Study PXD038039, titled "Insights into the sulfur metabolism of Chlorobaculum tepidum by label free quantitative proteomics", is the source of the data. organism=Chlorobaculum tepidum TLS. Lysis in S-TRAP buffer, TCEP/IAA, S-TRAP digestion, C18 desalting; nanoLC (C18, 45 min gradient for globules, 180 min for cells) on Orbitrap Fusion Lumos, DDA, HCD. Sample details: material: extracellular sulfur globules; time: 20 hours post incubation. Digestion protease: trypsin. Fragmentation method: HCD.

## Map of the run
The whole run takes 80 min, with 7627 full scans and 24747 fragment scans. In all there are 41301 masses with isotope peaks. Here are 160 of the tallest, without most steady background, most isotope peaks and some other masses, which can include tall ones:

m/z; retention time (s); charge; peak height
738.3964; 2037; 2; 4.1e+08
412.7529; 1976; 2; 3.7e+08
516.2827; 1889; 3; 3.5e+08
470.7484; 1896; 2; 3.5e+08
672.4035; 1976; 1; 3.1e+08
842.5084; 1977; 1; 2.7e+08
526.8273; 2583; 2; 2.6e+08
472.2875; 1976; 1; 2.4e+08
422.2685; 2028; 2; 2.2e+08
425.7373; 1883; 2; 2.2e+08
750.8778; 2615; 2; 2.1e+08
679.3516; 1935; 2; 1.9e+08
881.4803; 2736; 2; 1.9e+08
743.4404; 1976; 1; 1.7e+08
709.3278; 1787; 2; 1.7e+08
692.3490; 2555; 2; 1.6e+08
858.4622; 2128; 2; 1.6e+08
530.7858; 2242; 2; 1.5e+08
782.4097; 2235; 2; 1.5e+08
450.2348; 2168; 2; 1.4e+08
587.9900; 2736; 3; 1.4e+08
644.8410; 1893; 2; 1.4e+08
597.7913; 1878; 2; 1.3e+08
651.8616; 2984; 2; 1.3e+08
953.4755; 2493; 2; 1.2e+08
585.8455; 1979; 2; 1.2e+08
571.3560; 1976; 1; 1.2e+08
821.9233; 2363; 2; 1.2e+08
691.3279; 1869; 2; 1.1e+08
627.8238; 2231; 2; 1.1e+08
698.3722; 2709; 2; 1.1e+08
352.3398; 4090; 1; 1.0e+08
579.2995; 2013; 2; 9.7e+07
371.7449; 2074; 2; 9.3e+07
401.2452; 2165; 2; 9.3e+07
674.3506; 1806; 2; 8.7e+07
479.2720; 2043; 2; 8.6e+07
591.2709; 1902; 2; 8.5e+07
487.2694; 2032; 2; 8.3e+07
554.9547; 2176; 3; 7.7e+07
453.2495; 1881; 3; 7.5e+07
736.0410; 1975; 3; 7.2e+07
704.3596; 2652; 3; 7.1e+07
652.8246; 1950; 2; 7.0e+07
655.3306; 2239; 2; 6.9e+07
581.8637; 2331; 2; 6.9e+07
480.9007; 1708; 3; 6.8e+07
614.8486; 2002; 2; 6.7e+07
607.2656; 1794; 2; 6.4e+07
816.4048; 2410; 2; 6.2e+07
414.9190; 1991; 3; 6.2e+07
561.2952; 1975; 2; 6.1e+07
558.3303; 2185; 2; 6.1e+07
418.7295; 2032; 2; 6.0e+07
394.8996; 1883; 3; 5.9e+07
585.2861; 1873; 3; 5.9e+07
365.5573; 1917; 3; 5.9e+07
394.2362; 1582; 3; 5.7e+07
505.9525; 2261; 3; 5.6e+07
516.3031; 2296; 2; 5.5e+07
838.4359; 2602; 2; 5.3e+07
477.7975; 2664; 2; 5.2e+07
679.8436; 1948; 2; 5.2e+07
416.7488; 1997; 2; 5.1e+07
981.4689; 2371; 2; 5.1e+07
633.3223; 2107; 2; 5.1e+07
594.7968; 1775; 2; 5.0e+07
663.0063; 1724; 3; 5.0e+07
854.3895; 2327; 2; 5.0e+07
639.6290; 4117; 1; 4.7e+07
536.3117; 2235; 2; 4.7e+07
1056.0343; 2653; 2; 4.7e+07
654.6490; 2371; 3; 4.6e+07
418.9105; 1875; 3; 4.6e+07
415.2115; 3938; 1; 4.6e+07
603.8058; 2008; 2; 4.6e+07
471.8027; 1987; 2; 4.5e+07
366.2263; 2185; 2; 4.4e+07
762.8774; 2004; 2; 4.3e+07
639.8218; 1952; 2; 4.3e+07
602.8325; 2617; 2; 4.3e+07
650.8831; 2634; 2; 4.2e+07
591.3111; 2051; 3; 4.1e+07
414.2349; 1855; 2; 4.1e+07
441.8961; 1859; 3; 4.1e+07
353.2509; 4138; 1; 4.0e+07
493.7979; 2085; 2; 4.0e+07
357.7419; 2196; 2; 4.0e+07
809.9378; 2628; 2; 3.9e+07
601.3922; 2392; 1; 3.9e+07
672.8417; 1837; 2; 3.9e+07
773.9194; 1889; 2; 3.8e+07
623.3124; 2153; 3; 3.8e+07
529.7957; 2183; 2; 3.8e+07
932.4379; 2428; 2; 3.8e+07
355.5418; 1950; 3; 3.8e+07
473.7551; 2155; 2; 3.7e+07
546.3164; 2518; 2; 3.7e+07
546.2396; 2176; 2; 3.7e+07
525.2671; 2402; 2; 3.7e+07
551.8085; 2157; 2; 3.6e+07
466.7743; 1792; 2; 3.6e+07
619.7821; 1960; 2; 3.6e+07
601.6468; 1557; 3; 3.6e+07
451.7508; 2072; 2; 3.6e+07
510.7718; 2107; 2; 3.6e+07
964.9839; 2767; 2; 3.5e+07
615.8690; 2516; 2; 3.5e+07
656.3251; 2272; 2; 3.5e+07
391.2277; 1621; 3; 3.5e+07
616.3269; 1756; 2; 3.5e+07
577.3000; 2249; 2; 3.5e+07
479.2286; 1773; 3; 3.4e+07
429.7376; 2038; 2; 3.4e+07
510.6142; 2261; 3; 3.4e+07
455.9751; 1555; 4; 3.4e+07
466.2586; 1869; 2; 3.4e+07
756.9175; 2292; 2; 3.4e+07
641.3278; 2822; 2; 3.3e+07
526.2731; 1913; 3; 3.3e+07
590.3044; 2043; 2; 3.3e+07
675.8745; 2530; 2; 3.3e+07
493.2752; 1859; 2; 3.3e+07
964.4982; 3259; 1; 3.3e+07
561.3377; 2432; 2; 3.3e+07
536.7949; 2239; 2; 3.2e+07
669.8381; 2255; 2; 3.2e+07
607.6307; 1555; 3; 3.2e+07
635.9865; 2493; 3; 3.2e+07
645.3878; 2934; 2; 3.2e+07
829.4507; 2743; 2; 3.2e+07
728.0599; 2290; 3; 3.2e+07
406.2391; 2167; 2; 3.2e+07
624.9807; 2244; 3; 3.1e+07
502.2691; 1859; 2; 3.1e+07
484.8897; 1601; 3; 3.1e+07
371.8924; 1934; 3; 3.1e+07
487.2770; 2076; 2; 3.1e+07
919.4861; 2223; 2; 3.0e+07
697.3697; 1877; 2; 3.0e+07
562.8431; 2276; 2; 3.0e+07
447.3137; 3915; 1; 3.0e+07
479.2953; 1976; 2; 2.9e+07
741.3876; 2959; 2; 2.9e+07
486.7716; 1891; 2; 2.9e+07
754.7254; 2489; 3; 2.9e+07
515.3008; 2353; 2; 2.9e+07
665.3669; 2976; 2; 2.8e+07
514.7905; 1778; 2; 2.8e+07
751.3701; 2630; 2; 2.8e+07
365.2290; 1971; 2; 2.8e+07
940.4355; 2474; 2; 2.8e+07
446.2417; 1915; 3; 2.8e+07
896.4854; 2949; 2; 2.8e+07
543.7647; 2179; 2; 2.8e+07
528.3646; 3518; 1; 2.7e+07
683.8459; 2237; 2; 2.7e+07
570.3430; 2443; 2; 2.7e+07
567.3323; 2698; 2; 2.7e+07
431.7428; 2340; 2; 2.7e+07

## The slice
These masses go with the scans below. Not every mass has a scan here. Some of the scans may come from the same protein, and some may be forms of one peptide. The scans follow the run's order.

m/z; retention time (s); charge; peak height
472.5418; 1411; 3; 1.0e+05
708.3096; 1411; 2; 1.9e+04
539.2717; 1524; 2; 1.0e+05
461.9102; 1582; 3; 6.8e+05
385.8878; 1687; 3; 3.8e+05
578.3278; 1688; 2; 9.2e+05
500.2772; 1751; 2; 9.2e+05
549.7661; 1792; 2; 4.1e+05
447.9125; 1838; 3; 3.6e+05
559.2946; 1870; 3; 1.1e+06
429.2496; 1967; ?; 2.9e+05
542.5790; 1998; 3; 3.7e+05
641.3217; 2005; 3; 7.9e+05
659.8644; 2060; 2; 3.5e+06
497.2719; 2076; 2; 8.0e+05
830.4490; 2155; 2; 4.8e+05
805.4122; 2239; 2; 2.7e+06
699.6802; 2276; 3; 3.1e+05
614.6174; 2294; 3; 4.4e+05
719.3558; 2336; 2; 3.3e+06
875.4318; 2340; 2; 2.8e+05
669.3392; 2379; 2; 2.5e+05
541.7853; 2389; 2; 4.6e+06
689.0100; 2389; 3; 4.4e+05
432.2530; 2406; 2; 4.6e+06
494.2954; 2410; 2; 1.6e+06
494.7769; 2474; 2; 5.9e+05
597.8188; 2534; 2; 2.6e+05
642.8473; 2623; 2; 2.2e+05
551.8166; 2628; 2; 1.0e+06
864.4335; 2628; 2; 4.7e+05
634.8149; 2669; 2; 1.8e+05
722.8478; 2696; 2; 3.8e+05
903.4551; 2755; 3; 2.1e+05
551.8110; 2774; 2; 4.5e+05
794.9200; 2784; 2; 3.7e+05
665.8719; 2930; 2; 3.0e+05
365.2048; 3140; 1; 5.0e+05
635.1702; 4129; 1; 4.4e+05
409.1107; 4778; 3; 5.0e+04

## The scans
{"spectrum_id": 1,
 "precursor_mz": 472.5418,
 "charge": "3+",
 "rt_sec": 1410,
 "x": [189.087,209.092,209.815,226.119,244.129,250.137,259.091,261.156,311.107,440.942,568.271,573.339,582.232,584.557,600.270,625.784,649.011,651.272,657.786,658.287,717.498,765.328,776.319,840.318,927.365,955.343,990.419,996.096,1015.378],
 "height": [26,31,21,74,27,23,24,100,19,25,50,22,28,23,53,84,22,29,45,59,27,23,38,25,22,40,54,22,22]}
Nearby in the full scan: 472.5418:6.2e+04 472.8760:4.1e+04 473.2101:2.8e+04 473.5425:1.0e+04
Call: TDDRYM(ox)EEVNK
Confidence: 0.99
Ions assigned:
261.156 → y2
600.270 → y9++
657.786 → y10++
651.272 → b5
927.365 → b7
244.129 → y2-NH3
568.271 → y9-CH4SO++
625.784 → y10-CH4SO++
189.087 → a2
582.232 → DRYM(ox) internal
658.287 → y10++ isotope

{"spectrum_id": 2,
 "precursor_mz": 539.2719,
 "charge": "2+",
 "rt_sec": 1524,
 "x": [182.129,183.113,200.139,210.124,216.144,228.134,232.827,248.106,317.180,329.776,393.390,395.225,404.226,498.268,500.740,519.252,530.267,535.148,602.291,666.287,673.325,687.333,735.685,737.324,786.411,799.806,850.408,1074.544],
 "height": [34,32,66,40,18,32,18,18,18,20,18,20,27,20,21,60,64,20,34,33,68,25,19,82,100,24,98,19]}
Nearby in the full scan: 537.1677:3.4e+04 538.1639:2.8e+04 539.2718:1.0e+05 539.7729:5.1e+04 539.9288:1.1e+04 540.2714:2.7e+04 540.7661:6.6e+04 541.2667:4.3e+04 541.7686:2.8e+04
Call: QVIAM(ox)DASAR
Confidence: 0.99
Ions assigned:
404.226 → y4
519.252 → y5
666.287 → y6
737.324 → y7
850.408 → y8
228.134 → b2
602.291 → y6-CH4SO
673.325 → y7-CH4SO
786.411 → y8-CH4SO
210.124 → b2-H2O
395.225 → b4-NH3
200.139 → a2
530.267 → parent-H2O++

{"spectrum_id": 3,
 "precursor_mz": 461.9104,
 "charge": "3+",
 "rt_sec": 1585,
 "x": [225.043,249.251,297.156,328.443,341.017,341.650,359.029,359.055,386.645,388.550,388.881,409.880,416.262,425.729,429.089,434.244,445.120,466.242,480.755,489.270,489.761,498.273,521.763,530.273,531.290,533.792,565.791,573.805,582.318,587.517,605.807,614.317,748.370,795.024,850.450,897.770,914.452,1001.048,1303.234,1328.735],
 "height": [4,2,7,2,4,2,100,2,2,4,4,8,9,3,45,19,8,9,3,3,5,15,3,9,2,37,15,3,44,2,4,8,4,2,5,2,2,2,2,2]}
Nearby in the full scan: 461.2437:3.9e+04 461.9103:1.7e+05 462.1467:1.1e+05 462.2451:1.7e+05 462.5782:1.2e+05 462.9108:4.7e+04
Call: GVPAQPM(ox)RDQLR
Confidence: 0.90
Ions assigned:
416.262 → y3
531.290 → y4
466.242 → y7++
530.273 → y8++
565.791 → y9++
614.317 → y10++
409.880 → y10+++
914.452 → y7-NH3
434.244 → y7-CH4SO++
498.273 → y8-CH4SO++
521.763 → y8-NH3++
533.792 → y9-CH4SO++
582.318 → y10-CH4SO++
605.807 → y10-NH3++

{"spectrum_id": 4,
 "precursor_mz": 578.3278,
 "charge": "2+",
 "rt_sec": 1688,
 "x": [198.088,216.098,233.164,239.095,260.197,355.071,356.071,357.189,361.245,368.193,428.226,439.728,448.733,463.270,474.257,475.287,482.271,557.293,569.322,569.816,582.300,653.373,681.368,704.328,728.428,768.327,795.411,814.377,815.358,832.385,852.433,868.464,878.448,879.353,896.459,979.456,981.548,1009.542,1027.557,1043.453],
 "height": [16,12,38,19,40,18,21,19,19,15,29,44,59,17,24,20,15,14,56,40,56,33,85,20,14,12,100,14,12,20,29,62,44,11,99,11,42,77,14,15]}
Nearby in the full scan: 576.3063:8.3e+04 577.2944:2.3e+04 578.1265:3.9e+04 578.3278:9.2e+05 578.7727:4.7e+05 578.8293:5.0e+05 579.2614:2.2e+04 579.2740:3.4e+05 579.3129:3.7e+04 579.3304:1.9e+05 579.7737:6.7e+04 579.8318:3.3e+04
Call: RAEAPGVNTLK
Confidence: 0.99
Ions assigned:
260.197 → y2
361.245 → y3
475.287 → y4
728.428 → y7
357.189 → b3
428.226 → b4
582.300 → b6
681.368 → b7
795.411 → b8
896.459 → b9
448.733 → b9++
1009.542 → b10
878.448 → b9-H2O
439.728 → b9-H2O++
653.373 → a7
868.464 → a9
981.548 → a10
569.322 → parent-H2O++
569.816 → parent-NH3++
198.088 → NT-H2O internal
216.098 → NT internal
368.193 → PGVN internal

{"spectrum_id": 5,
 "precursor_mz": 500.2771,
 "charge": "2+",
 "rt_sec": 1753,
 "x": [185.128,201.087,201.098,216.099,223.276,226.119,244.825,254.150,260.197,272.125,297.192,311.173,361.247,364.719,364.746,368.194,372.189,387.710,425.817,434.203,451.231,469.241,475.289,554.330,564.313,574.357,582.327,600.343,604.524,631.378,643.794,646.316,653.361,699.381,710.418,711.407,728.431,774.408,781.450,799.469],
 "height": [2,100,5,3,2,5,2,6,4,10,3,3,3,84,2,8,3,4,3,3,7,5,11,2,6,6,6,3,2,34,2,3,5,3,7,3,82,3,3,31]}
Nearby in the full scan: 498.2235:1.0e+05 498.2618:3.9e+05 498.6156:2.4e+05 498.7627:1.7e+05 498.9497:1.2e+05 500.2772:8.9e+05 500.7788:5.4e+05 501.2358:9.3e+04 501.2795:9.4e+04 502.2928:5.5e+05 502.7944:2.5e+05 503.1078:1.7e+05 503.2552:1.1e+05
Against scan 4, this peptide measures about 156.10 Da lighter. The peaks in common include that scan's y2, y3, y4 and y7. Moved by the same mass: scan 4's b3 to 201.087 (b2 here), b4 to 272.125 (b3 here).
Call: AEAPGVNTLK
Confidence: 0.99
Ions assigned:
260.197 → y2
361.247 → y3
475.289 → y4
574.357 → y5
631.378 → y6
728.431 → y7
364.719 → y7++
799.469 → y8
201.087 → b2
272.125 → b3
710.418 → y7-H2O
711.407 → y7-NH3
216.099 → NT internal
226.119 → APG internal
254.150 → PGV internal
368.194 → PGVN internal
372.189 → GVNT internal
469.241 → PGVNT internal
582.327 → PGVNTL internal

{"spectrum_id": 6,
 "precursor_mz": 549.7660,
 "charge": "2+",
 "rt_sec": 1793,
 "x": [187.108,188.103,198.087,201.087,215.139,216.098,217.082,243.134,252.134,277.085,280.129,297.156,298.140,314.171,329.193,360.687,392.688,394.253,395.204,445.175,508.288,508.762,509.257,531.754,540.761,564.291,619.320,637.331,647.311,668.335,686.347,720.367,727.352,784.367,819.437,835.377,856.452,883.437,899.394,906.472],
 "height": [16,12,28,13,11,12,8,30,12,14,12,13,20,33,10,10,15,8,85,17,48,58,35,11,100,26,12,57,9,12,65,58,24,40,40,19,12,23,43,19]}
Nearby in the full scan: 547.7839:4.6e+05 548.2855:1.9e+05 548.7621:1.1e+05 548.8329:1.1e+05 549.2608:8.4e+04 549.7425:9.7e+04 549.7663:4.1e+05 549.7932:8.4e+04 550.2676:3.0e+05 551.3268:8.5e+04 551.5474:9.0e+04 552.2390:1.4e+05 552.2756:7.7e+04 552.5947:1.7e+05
Call: QSVM(ox)ELGYR
Confidence: 0.99
Ions assigned:
395.204 → y3
508.288 → y4
637.331 → y5
784.367 → y6
392.688 → y6++
883.437 → y7
216.098 → b2
619.320 → y5-H2O
720.367 → y6-CH4SO
360.687 → y6-CH4SO++
819.437 → y7-CH4SO
906.472 → y8-CH4SO
198.087 → b2-H2O
297.156 → b3-H2O
298.140 → b3-NH3
445.175 → b4-NH3
188.103 → a2
540.761 → parent-H2O++
187.108 → SV internal
215.139 → EL-CO internal
243.134 → EL internal
277.085 → M(ox)E internal

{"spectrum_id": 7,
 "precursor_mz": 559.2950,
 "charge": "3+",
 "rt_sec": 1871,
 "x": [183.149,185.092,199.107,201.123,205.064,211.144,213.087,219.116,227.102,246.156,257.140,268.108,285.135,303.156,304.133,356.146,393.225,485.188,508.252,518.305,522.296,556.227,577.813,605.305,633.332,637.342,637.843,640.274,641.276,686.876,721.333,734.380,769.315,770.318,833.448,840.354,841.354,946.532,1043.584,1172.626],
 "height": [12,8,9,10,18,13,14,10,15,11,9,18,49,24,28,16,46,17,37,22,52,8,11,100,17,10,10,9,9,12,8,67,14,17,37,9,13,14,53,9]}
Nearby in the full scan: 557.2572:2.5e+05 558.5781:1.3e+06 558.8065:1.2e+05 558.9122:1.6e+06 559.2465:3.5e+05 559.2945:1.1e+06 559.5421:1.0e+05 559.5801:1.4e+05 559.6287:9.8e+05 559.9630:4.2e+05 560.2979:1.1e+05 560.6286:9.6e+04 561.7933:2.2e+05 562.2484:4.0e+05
Call: VGM(ox)VTEPLVTDSQKR
Confidence: 0.99
Ions assigned:
518.305 → y4
633.332 → y5
734.380 → y6
833.448 → y7
946.532 → y8
1043.584 → y9
522.296 → y9++
1172.626 → y10
637.342 → y11++
686.876 → y12++
304.133 → b3
577.813 → y10-H2O++
637.843 → y11++ isotope
Apparently also in the isolation window: FHPEEEANDPDFAR [z=3] - y2 246.156, b2 285.135, y3 393.225, y4 508.252, y5 605.305, b5 640.274, b6 769.315, b7 840.354

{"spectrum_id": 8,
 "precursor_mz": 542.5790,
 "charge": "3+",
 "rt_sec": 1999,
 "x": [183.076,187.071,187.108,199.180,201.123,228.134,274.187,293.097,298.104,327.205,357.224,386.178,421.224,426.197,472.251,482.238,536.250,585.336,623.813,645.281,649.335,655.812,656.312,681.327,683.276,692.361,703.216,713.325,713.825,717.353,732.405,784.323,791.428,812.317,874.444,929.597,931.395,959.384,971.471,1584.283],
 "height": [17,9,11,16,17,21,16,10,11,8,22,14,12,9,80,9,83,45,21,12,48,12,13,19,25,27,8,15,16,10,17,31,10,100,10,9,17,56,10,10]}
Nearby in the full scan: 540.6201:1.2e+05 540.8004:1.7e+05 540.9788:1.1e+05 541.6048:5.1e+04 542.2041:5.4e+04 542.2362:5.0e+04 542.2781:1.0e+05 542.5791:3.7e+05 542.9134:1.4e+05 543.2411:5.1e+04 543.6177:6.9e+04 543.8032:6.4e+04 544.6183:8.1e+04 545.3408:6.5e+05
Call: EADNRDEFIDM(ox)VR
Confidence: 0.99
Ions assigned:
274.187 → y2
421.224 → y3
536.250 → y4
649.335 → y5
655.812 → y10++
713.325 → y11++
357.224 → y3-CH4SO
472.251 → y4-CH4SO
585.336 → y5-CH4SO
732.405 → y6-CH4SO
623.813 → y10-CH4SO++
681.327 → y11-CH4SO++
183.076 → b2-H2O
298.104 → b3-H2O
683.276 → b6-H2O
812.317 → b7-H2O
959.384 → b8-H2O
187.071 → AD internal
386.178 → DNR internal
656.312 → y10++ isotope
713.825 → y11++ isotope

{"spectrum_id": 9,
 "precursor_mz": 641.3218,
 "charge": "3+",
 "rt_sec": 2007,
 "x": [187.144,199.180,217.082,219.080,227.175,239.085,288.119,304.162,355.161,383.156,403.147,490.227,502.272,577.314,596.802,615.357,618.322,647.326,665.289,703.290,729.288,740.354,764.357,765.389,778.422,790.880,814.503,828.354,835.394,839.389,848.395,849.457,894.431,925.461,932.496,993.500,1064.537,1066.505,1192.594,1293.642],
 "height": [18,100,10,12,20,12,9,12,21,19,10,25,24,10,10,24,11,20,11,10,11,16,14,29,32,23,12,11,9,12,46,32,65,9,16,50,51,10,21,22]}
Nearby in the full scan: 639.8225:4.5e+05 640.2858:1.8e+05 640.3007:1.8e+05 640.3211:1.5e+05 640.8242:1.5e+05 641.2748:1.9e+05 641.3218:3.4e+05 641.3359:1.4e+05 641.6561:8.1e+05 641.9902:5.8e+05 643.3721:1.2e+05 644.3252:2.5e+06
Call: LIDTGETQAVEFKGEER
Confidence: 0.99
Ions assigned:
304.162 → y2
490.227 → y4
618.322 → y5
765.389 → y6
894.431 → y7
993.500 → y8
1064.537 → y9
1192.594 → y10
596.802 → y10++
1293.642 → y11
647.326 → y11++
740.354 → y13++
790.880 → y14++
848.395 → y15++
227.175 → b2
839.389 → y15-H2O++
199.180 → a2
217.082 → DT internal
288.119 → TGE internal
403.147 → DTGE internal

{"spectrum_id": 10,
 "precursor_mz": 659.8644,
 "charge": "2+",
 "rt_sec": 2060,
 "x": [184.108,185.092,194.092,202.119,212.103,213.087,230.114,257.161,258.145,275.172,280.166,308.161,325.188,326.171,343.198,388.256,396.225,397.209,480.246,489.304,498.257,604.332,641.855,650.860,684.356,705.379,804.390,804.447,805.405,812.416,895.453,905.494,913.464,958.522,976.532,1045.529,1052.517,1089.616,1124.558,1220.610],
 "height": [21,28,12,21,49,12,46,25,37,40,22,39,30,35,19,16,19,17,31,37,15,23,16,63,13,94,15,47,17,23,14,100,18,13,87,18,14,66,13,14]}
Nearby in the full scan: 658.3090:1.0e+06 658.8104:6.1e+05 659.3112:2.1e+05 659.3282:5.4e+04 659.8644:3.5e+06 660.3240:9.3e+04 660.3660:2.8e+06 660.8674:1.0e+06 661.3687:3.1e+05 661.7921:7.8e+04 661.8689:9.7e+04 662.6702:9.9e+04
Call: QTLATVTDTIQK
Confidence: 0.99
Ions assigned:
275.172 → y2
388.256 → y3
489.304 → y4
604.332 → y5
705.379 → y6
804.447 → y7
905.494 → y8
976.532 → y9
1089.616 → y10
230.114 → b2
343.198 → b3
257.161 → y2-H2O
258.145 → y2-NH3
958.522 → y9-H2O
212.103 → b2-H2O
213.087 → b2-NH3
325.188 → b3-H2O
326.171 → b3-NH3
396.225 → b4-H2O
397.209 → b4-NH3
498.257 → b5-NH3
812.416 → b8-H2O
913.464 → b9-H2O
202.119 → a2
650.860 → parent-H2O++

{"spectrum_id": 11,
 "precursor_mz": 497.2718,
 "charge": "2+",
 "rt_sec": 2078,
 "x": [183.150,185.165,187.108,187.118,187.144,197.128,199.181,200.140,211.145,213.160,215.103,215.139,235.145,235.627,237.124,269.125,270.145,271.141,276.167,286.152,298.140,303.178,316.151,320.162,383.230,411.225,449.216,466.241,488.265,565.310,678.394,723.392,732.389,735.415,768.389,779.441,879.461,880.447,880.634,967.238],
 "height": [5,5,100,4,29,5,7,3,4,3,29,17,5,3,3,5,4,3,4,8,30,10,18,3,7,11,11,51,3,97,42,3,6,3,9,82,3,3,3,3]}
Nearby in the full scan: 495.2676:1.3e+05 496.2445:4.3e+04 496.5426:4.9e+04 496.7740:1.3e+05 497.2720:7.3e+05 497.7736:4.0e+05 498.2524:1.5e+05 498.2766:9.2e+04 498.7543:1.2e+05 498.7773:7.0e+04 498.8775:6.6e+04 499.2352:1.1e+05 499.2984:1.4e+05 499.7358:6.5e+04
Call: DVTIVYGAR
Confidence: 0.99
Ions assigned:
303.178 → y3
466.241 → y4
565.310 → y5
678.394 → y6
779.441 → y7
215.103 → b2
316.151 → b3
286.152 → y3-NH3
449.216 → y4-NH3
298.140 → b3-H2O
411.225 → b4-H2O
187.108 → a2
488.265 → parent-H2O++
185.165 → IV-CO internal
187.144 → TI-CO internal
197.128 → TI-H2O internal
213.160 → IV internal
215.139 → TI internal
320.162 → VYG internal

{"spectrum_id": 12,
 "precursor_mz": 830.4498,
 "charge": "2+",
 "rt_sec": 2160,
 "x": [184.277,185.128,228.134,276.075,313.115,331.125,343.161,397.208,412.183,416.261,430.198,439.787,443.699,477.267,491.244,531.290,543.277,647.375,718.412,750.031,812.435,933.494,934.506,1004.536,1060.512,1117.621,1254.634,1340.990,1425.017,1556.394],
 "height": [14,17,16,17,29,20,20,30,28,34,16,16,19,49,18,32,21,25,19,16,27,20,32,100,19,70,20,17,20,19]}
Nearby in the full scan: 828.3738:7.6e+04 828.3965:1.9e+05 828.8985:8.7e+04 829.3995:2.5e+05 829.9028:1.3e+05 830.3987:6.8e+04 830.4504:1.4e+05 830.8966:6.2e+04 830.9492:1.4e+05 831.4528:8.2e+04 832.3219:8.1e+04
Call: IGGDTVIASQAGISGSVK
Confidence: 0.90
Ions assigned:
477.267 → y5
647.375 → y7
718.412 → y8
933.494 → y10
1004.536 → y11
1117.621 → y12
228.134 → b3
343.161 → b4
543.277 → b6
185.128 → IA internal
331.125 → GGDT internal

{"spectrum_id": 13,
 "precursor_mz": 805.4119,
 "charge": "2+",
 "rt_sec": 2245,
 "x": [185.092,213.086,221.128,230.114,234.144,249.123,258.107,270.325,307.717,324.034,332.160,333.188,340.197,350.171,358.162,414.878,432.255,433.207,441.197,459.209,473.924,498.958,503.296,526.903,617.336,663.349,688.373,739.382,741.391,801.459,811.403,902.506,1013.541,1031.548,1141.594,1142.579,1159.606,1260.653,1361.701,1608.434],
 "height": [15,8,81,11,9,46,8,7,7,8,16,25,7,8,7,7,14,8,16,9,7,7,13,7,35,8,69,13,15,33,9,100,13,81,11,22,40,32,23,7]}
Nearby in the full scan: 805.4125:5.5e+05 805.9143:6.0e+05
Call: TFTTQETLANAVSAR
Confidence: 0.99
Ions assigned:
333.188 → y3
432.255 → y4
503.296 → y5
617.336 → y6
688.373 → y7
801.459 → y8
902.506 → y9
1031.548 → y10
1159.606 → y11
1260.653 → y12
1361.701 → y13
249.123 → b2
350.171 → b3
1013.541 → y10-H2O
1141.594 → y11-H2O
1142.579 → y11-NH3
332.160 → b3-H2O
433.207 → b4-H2O
221.128 → a2
230.114 → TQ internal
258.107 → QE internal

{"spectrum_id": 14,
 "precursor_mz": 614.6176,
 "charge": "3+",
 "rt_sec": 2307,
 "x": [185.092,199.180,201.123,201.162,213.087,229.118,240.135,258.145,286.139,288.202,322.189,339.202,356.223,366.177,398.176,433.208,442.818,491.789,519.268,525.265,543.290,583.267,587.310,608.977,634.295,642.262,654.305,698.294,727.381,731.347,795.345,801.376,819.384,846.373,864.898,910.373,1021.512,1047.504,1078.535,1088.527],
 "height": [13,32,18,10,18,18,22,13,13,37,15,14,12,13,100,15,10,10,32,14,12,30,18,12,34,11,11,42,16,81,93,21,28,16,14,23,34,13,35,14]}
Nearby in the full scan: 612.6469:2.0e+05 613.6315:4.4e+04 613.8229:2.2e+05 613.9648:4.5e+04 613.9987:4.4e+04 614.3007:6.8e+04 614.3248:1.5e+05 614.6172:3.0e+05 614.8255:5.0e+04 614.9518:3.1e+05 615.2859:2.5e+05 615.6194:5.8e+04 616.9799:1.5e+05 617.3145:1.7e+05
Call: EKVEEFGIDPDNM(ox)FR
Confidence: 0.99
Ions assigned:
322.189 → y2
583.267 → y4
698.294 → y5
795.345 → y6
398.176 → y6++
910.373 → y7
258.145 → b2
819.384 → b7
1047.504 → b9
519.268 → y4-CH4SO
634.295 → y5-CH4SO
731.347 → y6-CH4SO
366.177 → y6-CH4SO++
846.373 → y7-CH4SO
240.135 → b2-H2O
339.202 → b3-H2O
801.376 → b7-H2O
185.092 → DP-CO internal
201.123 → VE-CO internal
213.087 → DP internal
229.118 → VE internal
286.139 → GID internal
433.208 → FGID internal

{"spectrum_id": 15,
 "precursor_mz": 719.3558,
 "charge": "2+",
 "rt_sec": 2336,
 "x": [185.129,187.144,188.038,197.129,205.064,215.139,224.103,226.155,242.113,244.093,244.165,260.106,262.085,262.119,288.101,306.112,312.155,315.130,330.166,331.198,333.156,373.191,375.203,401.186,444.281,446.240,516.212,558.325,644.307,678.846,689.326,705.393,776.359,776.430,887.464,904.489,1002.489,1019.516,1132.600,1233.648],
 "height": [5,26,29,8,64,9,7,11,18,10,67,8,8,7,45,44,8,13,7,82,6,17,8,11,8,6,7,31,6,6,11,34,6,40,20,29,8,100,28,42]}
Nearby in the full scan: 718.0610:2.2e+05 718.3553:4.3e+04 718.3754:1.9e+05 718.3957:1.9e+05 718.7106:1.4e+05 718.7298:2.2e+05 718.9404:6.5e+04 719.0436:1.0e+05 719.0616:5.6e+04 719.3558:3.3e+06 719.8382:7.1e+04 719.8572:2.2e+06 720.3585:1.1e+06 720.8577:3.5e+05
Call: GM(ox)TLDQAFNISPK
Confidence: 0.99
Ions assigned:
244.165 → y2
331.198 → y3
444.281 → y4
558.325 → y5
705.393 → y6
776.430 → y7
904.489 → y8
1019.516 → y9
1132.600 → y10
1233.648 → y11
205.064 → b2
306.112 → b3
226.155 → y2-H2O
887.464 → y8-NH3
1002.489 → y9-NH3
242.113 → b3-CH4SO
288.101 → b3-H2O
401.186 → b4-H2O
516.212 → b5-H2O
187.144 → TL-CO internal
197.129 → TL-H2O internal
215.139 → TL internal
244.093 → DQ internal
262.119 → FN internal
312.155 → TLD-H2O internal
315.130 → DQA internal
330.166 → TLD internal
333.156 → AFN internal
375.203 → FNI internal
446.240 → AFNI internal

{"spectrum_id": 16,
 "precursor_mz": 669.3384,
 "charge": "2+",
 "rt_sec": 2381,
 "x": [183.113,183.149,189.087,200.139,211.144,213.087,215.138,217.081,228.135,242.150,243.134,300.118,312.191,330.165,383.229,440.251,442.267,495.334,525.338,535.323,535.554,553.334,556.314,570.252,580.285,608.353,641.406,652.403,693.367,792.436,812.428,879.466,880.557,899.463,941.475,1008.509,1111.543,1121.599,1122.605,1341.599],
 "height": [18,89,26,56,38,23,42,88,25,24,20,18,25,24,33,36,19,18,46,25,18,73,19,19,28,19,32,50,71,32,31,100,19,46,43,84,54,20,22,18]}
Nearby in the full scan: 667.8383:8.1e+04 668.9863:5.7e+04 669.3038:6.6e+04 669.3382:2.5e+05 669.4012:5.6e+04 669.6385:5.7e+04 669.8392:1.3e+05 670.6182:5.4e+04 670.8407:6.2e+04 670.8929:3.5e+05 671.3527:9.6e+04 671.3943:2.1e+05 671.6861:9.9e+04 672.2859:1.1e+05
Call: SEIESVLQNYR
Confidence: 0.99
Ions assigned:
580.285 → y4
693.367 → y5
792.436 → y6
879.466 → y7
1008.509 → y8
1121.599 → y9
217.081 → b2
330.165 → b3
189.087 → a2
1122.605 → y9 isotope

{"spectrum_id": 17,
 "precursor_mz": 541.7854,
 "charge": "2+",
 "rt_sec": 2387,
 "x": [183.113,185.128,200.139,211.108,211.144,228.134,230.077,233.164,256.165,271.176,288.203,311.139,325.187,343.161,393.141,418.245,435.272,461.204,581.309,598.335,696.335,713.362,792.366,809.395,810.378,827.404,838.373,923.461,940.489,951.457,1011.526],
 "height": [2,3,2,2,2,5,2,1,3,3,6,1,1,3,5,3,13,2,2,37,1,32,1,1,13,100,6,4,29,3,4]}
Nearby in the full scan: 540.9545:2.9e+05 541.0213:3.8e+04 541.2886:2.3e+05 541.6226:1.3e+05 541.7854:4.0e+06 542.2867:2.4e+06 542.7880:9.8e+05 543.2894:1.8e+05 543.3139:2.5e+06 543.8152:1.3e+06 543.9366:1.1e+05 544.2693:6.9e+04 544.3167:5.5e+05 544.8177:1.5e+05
Call: AAINDYFIR
Confidence: 0.99
Ions assigned:
288.203 → y2
435.272 → y3
598.335 → y4
713.362 → y5
827.404 → y6
940.489 → y7
1011.526 → y8
256.165 → b3
271.176 → y2-NH3
418.245 → y3-NH3
581.309 → y4-NH3
696.335 → y5-NH3
809.395 → y6-H2O
810.378 → y6-NH3
923.461 → y7-NH3
185.128 → AI internal
200.139 → IN-CO internal
228.134 → IN internal
230.077 → ND internal
311.139 → YF internal
343.161 → IND internal
393.141 → NDY internal

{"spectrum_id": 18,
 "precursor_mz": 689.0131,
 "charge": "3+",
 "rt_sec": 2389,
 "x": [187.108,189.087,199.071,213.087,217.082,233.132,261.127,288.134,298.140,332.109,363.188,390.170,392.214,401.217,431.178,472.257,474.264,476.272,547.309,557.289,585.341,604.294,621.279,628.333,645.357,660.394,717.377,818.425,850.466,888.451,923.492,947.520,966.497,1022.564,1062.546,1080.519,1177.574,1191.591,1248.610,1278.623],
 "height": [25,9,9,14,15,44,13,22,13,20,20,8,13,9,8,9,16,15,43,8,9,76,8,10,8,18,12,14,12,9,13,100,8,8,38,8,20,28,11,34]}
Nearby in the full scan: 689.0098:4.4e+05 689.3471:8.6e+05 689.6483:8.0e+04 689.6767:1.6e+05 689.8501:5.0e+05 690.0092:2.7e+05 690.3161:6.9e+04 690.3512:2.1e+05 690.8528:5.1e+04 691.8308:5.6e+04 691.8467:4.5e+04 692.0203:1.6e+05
Call: M(ox)IEEGKIAPDFTLPDSTGK
Confidence: 0.99
Ions assigned:
392.214 → y4
604.294 → y6
717.377 → y7
818.425 → y8
1080.519 → y10
1177.574 → y11
1248.610 → y12
261.127 → b2
390.170 → b3
888.451 → b8
187.108 → y2-NH3
233.132 → a2

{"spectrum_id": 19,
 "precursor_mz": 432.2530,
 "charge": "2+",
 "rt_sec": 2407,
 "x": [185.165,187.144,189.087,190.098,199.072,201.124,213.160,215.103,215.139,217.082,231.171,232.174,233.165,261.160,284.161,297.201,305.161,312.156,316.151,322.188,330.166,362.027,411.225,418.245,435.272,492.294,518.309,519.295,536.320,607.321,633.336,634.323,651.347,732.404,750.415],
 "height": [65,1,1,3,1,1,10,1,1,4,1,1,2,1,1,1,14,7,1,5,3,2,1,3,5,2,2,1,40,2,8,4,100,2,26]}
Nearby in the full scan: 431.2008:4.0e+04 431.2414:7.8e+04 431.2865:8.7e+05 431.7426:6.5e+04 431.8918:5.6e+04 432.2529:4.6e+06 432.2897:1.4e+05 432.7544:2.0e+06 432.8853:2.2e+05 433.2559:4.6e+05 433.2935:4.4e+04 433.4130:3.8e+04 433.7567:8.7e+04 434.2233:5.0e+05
Call: LVDTLFR
Confidence: 0.99
Ions assigned:
322.188 → y2
435.272 → y3
536.320 → y4
651.347 → y5
750.415 → y6
213.160 → b2
305.161 → y2-NH3
418.245 → y3-NH3
518.309 → y4-H2O
519.295 → y4-NH3
633.336 → y5-H2O
634.323 → y5-NH3
732.404 → y6-H2O
411.225 → b4-H2O
185.165 → a2
187.144 → TL-CO internal
189.087 → DT-CO internal
199.072 → DT-H2O internal
215.103 → VD internal
215.139 → TL internal
217.082 → DT internal
233.165 → LF-CO internal
261.160 → LF internal
312.156 → DTL-H2O internal
316.151 → VDT internal
330.166 → DTL internal

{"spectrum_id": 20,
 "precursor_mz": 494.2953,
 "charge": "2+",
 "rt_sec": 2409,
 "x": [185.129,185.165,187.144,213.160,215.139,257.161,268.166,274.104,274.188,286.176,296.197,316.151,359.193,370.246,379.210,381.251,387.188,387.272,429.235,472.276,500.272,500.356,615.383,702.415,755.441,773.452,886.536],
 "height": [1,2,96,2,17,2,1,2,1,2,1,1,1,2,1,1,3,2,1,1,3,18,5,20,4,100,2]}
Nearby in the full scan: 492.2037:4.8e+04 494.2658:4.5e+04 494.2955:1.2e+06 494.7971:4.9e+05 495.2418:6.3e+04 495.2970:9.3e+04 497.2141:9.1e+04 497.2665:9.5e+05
Call: TIASDLLVR
Confidence: 0.99
Ions assigned:
274.188 → y2
387.272 → y3
500.356 → y4
615.383 → y5
702.415 → y6
773.452 → y7
886.536 → y8
215.139 → b2
286.176 → b3
257.161 → y2-NH3
370.246 → y3-NH3
755.441 → y7-H2O
268.166 → b3-H2O
187.144 → a2
185.129 → IA internal
185.165 → LV-CO internal
213.160 → LV internal
274.104 → ASD internal
316.151 → SDL internal
387.188 → IASD internal
429.235 → SDLL internal

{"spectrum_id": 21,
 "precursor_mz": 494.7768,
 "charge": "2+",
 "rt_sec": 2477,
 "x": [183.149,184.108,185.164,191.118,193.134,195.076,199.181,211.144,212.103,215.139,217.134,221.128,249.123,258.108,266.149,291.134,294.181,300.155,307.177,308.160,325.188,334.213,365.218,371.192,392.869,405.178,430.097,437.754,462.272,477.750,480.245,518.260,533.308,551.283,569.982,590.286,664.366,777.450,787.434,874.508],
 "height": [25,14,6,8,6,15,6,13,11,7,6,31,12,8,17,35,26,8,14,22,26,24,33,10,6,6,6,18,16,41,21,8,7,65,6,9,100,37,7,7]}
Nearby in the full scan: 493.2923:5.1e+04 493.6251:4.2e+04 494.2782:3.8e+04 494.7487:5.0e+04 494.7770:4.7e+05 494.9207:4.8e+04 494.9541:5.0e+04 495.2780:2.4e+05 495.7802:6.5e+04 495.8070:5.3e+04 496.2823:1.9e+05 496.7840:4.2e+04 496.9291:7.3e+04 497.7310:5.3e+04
Call: NPLLADAFK
Confidence: 0.99
Ions assigned:
294.181 → y2
365.218 → y3
480.245 → y4
551.283 → y5
664.366 → y6
777.450 → y7
874.508 → y8
437.754 → y8++
212.103 → b2
325.188 → b3
195.076 → b2-NH3
307.177 → b3-H2O
308.160 → b3-NH3
184.108 → a2
183.149 → PL-CO internal
211.144 → PL internal
258.108 → ADA internal
300.155 → LAD internal
371.192 → LADA internal
405.178 → ADAF internal

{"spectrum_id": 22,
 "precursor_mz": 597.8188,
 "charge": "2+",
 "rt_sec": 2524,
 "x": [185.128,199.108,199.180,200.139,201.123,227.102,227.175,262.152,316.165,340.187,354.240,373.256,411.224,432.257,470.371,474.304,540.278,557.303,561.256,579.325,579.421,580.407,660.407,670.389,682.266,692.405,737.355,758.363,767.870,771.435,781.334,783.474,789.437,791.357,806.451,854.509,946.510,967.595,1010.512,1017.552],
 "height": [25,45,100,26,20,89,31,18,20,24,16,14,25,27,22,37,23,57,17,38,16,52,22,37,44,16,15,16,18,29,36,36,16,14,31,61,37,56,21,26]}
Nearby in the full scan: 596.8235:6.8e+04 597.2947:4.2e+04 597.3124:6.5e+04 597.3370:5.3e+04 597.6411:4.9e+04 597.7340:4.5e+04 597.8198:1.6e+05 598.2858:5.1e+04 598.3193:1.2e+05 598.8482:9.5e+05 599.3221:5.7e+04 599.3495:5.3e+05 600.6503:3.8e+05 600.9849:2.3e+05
Call: IAGM(ox)NLFGLSR
Confidence: 0.99
Ions assigned:
262.152 → y2
432.257 → y4
579.325 → y5
692.405 → y6
806.451 → y7
1010.512 → y9
185.128 → b2
946.510 → y9-CH4SO
1017.552 → y10-CH4SO

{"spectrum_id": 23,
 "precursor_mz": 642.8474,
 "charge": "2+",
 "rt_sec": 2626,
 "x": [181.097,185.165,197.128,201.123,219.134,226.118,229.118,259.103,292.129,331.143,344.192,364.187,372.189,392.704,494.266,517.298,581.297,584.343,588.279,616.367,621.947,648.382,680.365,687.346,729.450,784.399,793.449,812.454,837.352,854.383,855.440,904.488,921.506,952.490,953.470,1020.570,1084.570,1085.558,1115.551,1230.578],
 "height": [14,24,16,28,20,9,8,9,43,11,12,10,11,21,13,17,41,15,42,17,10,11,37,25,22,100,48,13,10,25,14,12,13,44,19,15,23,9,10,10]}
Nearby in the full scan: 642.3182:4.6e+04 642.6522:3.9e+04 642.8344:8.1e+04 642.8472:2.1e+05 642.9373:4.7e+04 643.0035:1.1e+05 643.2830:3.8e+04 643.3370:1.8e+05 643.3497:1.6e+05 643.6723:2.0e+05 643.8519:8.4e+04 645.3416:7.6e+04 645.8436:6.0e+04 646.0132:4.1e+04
Call: SIYQLVSSM(ox)IK
Confidence: 0.99
Ions assigned:
494.266 → y4
581.297 → y5
680.365 → y6
793.449 → y7
921.506 → y8
1084.570 → y9
201.123 → b2
364.187 → b3
517.298 → y5-CH4SO
616.367 → y6-CH4SO
729.450 → y7-CH4SO
904.488 → y8-NH3
1020.570 → y9-CH4SO

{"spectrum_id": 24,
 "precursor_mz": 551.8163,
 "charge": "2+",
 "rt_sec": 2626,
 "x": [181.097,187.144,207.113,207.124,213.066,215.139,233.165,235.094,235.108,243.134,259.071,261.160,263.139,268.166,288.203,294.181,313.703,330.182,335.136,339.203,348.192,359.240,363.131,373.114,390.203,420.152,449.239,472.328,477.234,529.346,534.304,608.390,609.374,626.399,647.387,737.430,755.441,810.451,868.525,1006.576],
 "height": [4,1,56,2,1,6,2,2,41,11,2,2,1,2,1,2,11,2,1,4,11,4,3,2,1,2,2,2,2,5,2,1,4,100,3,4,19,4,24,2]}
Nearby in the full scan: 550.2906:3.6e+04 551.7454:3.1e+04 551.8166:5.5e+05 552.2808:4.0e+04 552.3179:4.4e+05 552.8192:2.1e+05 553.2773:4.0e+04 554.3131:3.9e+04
Call: SFLEPGLAIR
Confidence: 0.99
Ions assigned:
288.203 → y2
359.240 → y3
472.328 → y4
529.346 → y5
626.399 → y6
313.703 → y6++
755.441 → y7
868.525 → y8
235.108 → b2
348.192 → b3
477.234 → b4
609.374 → y6-NH3
737.430 → y7-H2O
330.182 → b3-H2O
207.113 → a2
449.239 → a4
215.139 → LE-CO internal
233.165 → FL-CO internal
243.134 → LE internal
261.160 → FL internal
268.166 → PGL internal
339.203 → PGLA internal
390.203 → FLE internal

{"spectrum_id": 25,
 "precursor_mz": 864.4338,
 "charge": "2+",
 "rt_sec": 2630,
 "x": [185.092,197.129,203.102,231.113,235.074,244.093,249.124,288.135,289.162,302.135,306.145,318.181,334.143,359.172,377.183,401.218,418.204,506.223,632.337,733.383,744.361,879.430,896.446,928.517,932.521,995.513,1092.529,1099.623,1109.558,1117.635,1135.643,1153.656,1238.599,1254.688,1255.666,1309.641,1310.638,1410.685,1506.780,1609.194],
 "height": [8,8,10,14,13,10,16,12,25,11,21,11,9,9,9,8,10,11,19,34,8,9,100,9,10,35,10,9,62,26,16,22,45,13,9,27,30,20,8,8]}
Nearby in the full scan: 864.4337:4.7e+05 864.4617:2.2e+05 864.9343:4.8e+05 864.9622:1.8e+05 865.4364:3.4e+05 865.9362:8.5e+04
Call: LGFTAENVYTTLENR
Confidence: 0.99
Ions assigned:
289.162 → y2
418.204 → y3
632.337 → y5
733.383 → y6
896.446 → y7
995.513 → y8
1109.558 → y9
1238.599 → y10
1309.641 → y11
1410.685 → y12
318.181 → b3
1092.529 → y9-NH3
401.218 → b4-H2O
185.092 → TT-H2O internal
203.102 → TT internal
231.113 → FT-H2O internal
244.093 → EN internal
249.124 → FT internal
288.135 → GFT-H2O internal
302.135 → TAE internal
306.145 → GFT internal
377.183 → NVY internal
506.223 → ENVY internal
1310.638 → y11 isotope

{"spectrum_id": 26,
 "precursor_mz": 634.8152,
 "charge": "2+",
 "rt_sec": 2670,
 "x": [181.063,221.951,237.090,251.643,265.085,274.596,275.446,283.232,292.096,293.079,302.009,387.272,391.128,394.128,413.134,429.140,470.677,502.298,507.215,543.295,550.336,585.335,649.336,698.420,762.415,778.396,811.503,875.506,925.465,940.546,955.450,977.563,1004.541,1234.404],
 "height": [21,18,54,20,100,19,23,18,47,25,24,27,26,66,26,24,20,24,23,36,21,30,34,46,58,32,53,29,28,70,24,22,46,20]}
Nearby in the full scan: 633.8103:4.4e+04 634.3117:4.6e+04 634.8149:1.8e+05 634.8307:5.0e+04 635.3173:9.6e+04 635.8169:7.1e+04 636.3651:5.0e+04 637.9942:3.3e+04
Call: TM(diox)ELLM(ox)DLVR
Confidence: 0.90
Ions assigned:
387.272 → y3
502.298 → y4
649.336 → y5
762.415 → y6
875.506 → y7
1004.541 → y8
265.085 → b2
394.128 → b3
507.215 → b4
585.335 → y5-CH4SO
698.420 → y6-CH4SO
811.503 → y7-CH4SO
940.546 → y8-CH4SO
237.090 → a2

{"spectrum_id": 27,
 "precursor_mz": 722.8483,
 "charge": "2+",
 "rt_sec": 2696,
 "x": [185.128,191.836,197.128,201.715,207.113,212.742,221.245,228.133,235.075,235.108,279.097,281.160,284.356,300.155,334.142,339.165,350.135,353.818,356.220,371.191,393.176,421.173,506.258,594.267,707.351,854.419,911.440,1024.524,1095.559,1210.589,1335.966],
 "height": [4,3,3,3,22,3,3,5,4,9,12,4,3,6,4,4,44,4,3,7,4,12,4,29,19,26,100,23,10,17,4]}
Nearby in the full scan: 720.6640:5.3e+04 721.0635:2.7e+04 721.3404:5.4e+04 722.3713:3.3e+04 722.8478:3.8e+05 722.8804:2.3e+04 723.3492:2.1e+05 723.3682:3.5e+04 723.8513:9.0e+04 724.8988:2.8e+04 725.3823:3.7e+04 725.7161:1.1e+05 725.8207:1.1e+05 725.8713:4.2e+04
Call: AYDALGFLGM(diox)AQR
Confidence: 0.80
Ions assigned:
594.267 → y5
707.351 → y6
854.419 → y7
911.440 → y8
1024.524 → y9
1095.559 → y10
1210.589 → y11
235.108 → b2
350.135 → b3
421.173 → b4
207.113 → a2
393.176 → a4
185.128 → AL internal
235.075 → M(diox)A internal
279.097 → YD internal
300.155 → DAL internal
334.142 → LGM(diox) internal

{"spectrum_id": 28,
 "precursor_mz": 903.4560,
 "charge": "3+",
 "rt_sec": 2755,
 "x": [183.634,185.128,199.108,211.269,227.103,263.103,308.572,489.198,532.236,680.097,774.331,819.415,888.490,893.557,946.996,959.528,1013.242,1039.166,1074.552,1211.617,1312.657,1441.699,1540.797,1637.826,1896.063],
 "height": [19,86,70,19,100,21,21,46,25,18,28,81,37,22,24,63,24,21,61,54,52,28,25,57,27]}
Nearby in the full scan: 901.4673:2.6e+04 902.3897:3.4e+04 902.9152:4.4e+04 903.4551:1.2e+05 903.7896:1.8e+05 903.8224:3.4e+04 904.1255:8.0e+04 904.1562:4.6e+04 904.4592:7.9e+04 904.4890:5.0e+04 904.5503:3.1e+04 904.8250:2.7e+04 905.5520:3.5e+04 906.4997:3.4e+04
Call: AILPEFDAVDPVETHDASTNALINR
Confidence: 0.90
Ions assigned:
888.490 → y8
959.528 → y9
1074.552 → y10
1211.617 → y11
1312.657 → y12
1441.699 → y13
1637.826 → y15
819.415 → y15++
185.128 → b2
199.108 → PE-CO internal
227.103 → PE internal
263.103 → FD internal
489.198 → PEFD internal

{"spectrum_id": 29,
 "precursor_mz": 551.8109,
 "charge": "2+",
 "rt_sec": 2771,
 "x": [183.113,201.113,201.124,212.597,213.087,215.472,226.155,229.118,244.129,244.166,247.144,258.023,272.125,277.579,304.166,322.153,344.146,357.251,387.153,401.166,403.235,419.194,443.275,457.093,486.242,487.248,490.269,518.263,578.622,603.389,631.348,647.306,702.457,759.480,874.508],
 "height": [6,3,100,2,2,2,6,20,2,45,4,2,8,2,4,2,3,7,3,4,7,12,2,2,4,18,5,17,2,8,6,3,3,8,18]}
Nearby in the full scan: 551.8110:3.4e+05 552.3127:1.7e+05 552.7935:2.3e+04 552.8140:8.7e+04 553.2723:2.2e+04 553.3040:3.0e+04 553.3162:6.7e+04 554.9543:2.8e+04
Call: DLDGVFVIPK
Confidence: 0.99
Ions assigned:
244.166 → y2
357.251 → y3
603.389 → y5
702.457 → y6
759.480 → y7
874.508 → y8
229.118 → b2
344.146 → b3
401.166 → b4
647.306 → b6
226.155 → y2-H2O
201.124 → a2
247.144 → VF internal
272.125 → DGV internal
304.166 → GVF internal
403.235 → GVFV internal
419.194 → DGVF internal

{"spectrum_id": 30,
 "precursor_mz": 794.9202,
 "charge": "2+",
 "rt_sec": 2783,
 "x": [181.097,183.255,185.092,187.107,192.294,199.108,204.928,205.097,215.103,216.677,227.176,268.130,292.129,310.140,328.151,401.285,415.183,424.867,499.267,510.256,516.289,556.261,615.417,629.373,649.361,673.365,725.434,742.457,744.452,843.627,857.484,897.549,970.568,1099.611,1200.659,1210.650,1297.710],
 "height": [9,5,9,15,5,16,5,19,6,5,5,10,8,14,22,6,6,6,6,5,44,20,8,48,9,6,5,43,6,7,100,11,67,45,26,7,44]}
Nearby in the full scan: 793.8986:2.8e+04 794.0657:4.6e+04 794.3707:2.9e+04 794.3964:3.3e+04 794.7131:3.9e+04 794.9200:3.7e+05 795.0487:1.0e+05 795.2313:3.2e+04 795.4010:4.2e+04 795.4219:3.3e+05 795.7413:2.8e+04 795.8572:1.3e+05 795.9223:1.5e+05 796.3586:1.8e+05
Call: GFSPTEIDIIGNVAR
Confidence: 0.99
Ions assigned:
516.289 → y5
629.373 → y6
742.457 → y7
857.484 → y8
970.568 → y9
1099.611 → y10
1200.659 → y11
1297.710 → y12
649.361 → y12++
205.097 → b2
292.129 → b3
499.267 → y5-NH3
725.434 → y7-NH3
181.097 → PT-H2O internal
185.092 → SP internal
199.108 → PT internal
227.176 → II internal
310.140 → PTE-H2O internal
328.151 → PTE internal
415.183 → SPTE internal
556.261 → PTEID internal

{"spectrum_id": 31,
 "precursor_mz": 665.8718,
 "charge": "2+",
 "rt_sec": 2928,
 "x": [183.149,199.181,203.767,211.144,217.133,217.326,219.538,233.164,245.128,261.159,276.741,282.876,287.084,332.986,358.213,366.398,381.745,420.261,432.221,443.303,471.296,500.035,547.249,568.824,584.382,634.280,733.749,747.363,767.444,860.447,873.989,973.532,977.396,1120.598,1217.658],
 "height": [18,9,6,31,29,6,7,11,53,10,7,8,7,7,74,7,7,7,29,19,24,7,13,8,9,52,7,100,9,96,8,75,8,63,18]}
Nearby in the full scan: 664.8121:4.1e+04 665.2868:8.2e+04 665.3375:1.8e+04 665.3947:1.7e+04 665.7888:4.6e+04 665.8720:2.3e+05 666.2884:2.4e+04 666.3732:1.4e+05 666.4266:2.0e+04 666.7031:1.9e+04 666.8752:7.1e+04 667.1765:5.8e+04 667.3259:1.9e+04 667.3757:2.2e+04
Call: LPFLLLSDQER
Confidence: 0.99
Ions assigned:
432.221 → y3
547.249 → y4
634.280 → y5
747.363 → y6
860.447 → y7
973.532 → y8
1120.598 → y9
1217.658 → y10
211.144 → b2
358.213 → b3
471.296 → b4
584.382 → b5
183.149 → a2
443.303 → a4
217.133 → PF-CO internal
233.164 → FL-CO internal
245.128 → PF internal
261.159 → FL internal

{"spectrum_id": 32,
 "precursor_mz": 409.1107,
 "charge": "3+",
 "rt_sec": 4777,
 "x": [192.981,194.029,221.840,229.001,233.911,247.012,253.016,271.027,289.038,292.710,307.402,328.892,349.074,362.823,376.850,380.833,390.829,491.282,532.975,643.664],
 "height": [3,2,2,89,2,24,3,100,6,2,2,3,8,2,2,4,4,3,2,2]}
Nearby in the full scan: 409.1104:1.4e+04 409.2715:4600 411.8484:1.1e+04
Call: not identified

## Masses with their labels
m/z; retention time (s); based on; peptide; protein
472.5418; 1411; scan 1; TDDRYM(ox)EEVNK; hemN
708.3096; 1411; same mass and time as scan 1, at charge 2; TDDRYM(ox)EEVNK; hemN
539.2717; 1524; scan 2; QVIAM(ox)DASAR; Exopolyphosphatase, putative (Q8KBS0)
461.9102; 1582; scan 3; GVPAQPM(ox)RDQLR; lpxD
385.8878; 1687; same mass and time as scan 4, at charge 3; RAEAPGVNTLK; hydG-2
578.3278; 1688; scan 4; RAEAPGVNTLK; hydG-2
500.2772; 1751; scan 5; AEAPGVNTLK; hydG-2
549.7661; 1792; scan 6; QSVM(ox)ELGYR; Exopolyphosphatase, putative (Q8KBS0)
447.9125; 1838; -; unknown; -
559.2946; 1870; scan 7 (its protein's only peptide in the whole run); VGM(ox)VTEPLVTDSQKR; ExbD/TolR family protein (Q8KEQ2) (rests on one peptide)
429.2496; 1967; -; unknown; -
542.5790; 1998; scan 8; EADNRDEFIDM(ox)VR; Exopolyphosphatase, putative (Q8KBS0)
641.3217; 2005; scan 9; LIDTGETQAVEFKGEER; Schlafen AlbA-2 domain-containing protein (Q8KEL2)
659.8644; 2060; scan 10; QTLATVTDTIQK; hemN
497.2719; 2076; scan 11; DVTIVYGAR; hydG-2
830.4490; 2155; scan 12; IGGDTVIASQAGISGSVK; lpxD
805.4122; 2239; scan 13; TFTTQETLANAVSAR; pgi
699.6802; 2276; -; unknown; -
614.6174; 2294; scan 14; EKVEEFGIDPDNM(ox)FR; pgi
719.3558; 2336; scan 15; GM(ox)TLDQAFNISPK; iscU
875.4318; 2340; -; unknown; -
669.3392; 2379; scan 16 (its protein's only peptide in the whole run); SEIESVLQNYR; metF (rests on one peptide)
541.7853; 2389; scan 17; AAINDYFIR; iscU
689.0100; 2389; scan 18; M(ox)IEEGKIAPDFTLPDSTGK; bcp-2
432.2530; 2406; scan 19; LVDTLFR; hemN
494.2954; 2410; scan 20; TIASDLLVR; Oxidoreductase, short-chain dehydrogenase/reductase family (Q8KG01)
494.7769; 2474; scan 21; NPLLADAFK; Schlafen AlbA-2 domain-containing protein (Q8KEL2)
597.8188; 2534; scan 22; IAGM(ox)NLFGLSR; NADH oxidase, putative (Q8KAS7)
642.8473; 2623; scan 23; SIYQLVSSM(ox)IK; Glycosyl transferase (Q8KBA7)
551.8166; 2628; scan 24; SFLEPGLAIR; lpxD
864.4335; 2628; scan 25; LGFTAENVYTTLENR; hydG-2
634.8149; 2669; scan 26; TM(diox)ELLM(ox)DLVR; pgi
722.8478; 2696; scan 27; AYDALGFLGM(diox)AQR (uncertain); bcp-2, if the peptide is right
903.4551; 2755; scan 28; AILPEFDAVDPVETHDASTNALINR; pgi
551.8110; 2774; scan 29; DLDGVFVIPK; NADH oxidase, putative (Q8KAS7)
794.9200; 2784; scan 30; GFSPTEIDIIGNVAR; Exopolyphosphatase, putative (Q8KBS0)
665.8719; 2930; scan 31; LPFLLLSDQER; bcp-2
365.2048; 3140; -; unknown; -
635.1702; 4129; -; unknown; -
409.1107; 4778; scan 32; unknown; -

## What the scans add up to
- Scans 1, 10 and 19: 3 peptides of Coproporphyrinogen-III oxidase (hemN, Q8KFF5). These scans cover residues 130-136, 221-232 and 346-356 of its 476 residues.
- Scans 2, 6, 8 and 30: 4 peptides of Exopolyphosphatase, putative (CT1713, Q8KBS0). These scans cover residues 92-104, 255-264, 330-338 and 407-421 of its 518 residues.
- Scans 3, 12 and 24: 3 peptides of UDP-3-O-acylglucosamine N-acyltransferase (lpxD, Q8KCQ3). These scans cover residues 250-267 and 301-322 of its 353 residues.
- Scans 4, 5, 11 and 25: 4 peptides of Hydrogenase/sulfur reductase, gamma subunit (hydG-2, Q8KD07). These scans cover residues 14-24, 141-149 and 226-240 of its 278 residues.
- Scans 9 and 21: 2 peptides of Schlafen AlbA-2 domain-containing protein (CT0676, Q8KEL2). These scans cover residues 9-25 and 349-357 of its 565 residues.
- Scans 13, 14, 26 and 28: 4 peptides of Glucose-6-phosphate isomerase (pgi, Q8KDQ7). These scans cover residues 58-67, 206-220, 245-259 and 516-540 of its 559 residues.
- Scans 15 and 17: 2 peptides of IscU protein (iscU, Q8KB04). These scans cover residues 86-98 and 124-132 of its 203 residues.
- Scans 18 and 31: 2 peptides of thioredoxin-dependent peroxiredoxin (bcp-2, Q8KAZ7). These scans cover residues 1-19 and 85-95 of its 148 residues. Scan 27 may belong here too.
- Scans 22 and 29: 2 peptides of NADH oxidase, putative (CT2078, Q8KAS7). These scans cover residues 120-129 and 305-315 of its 452 residues.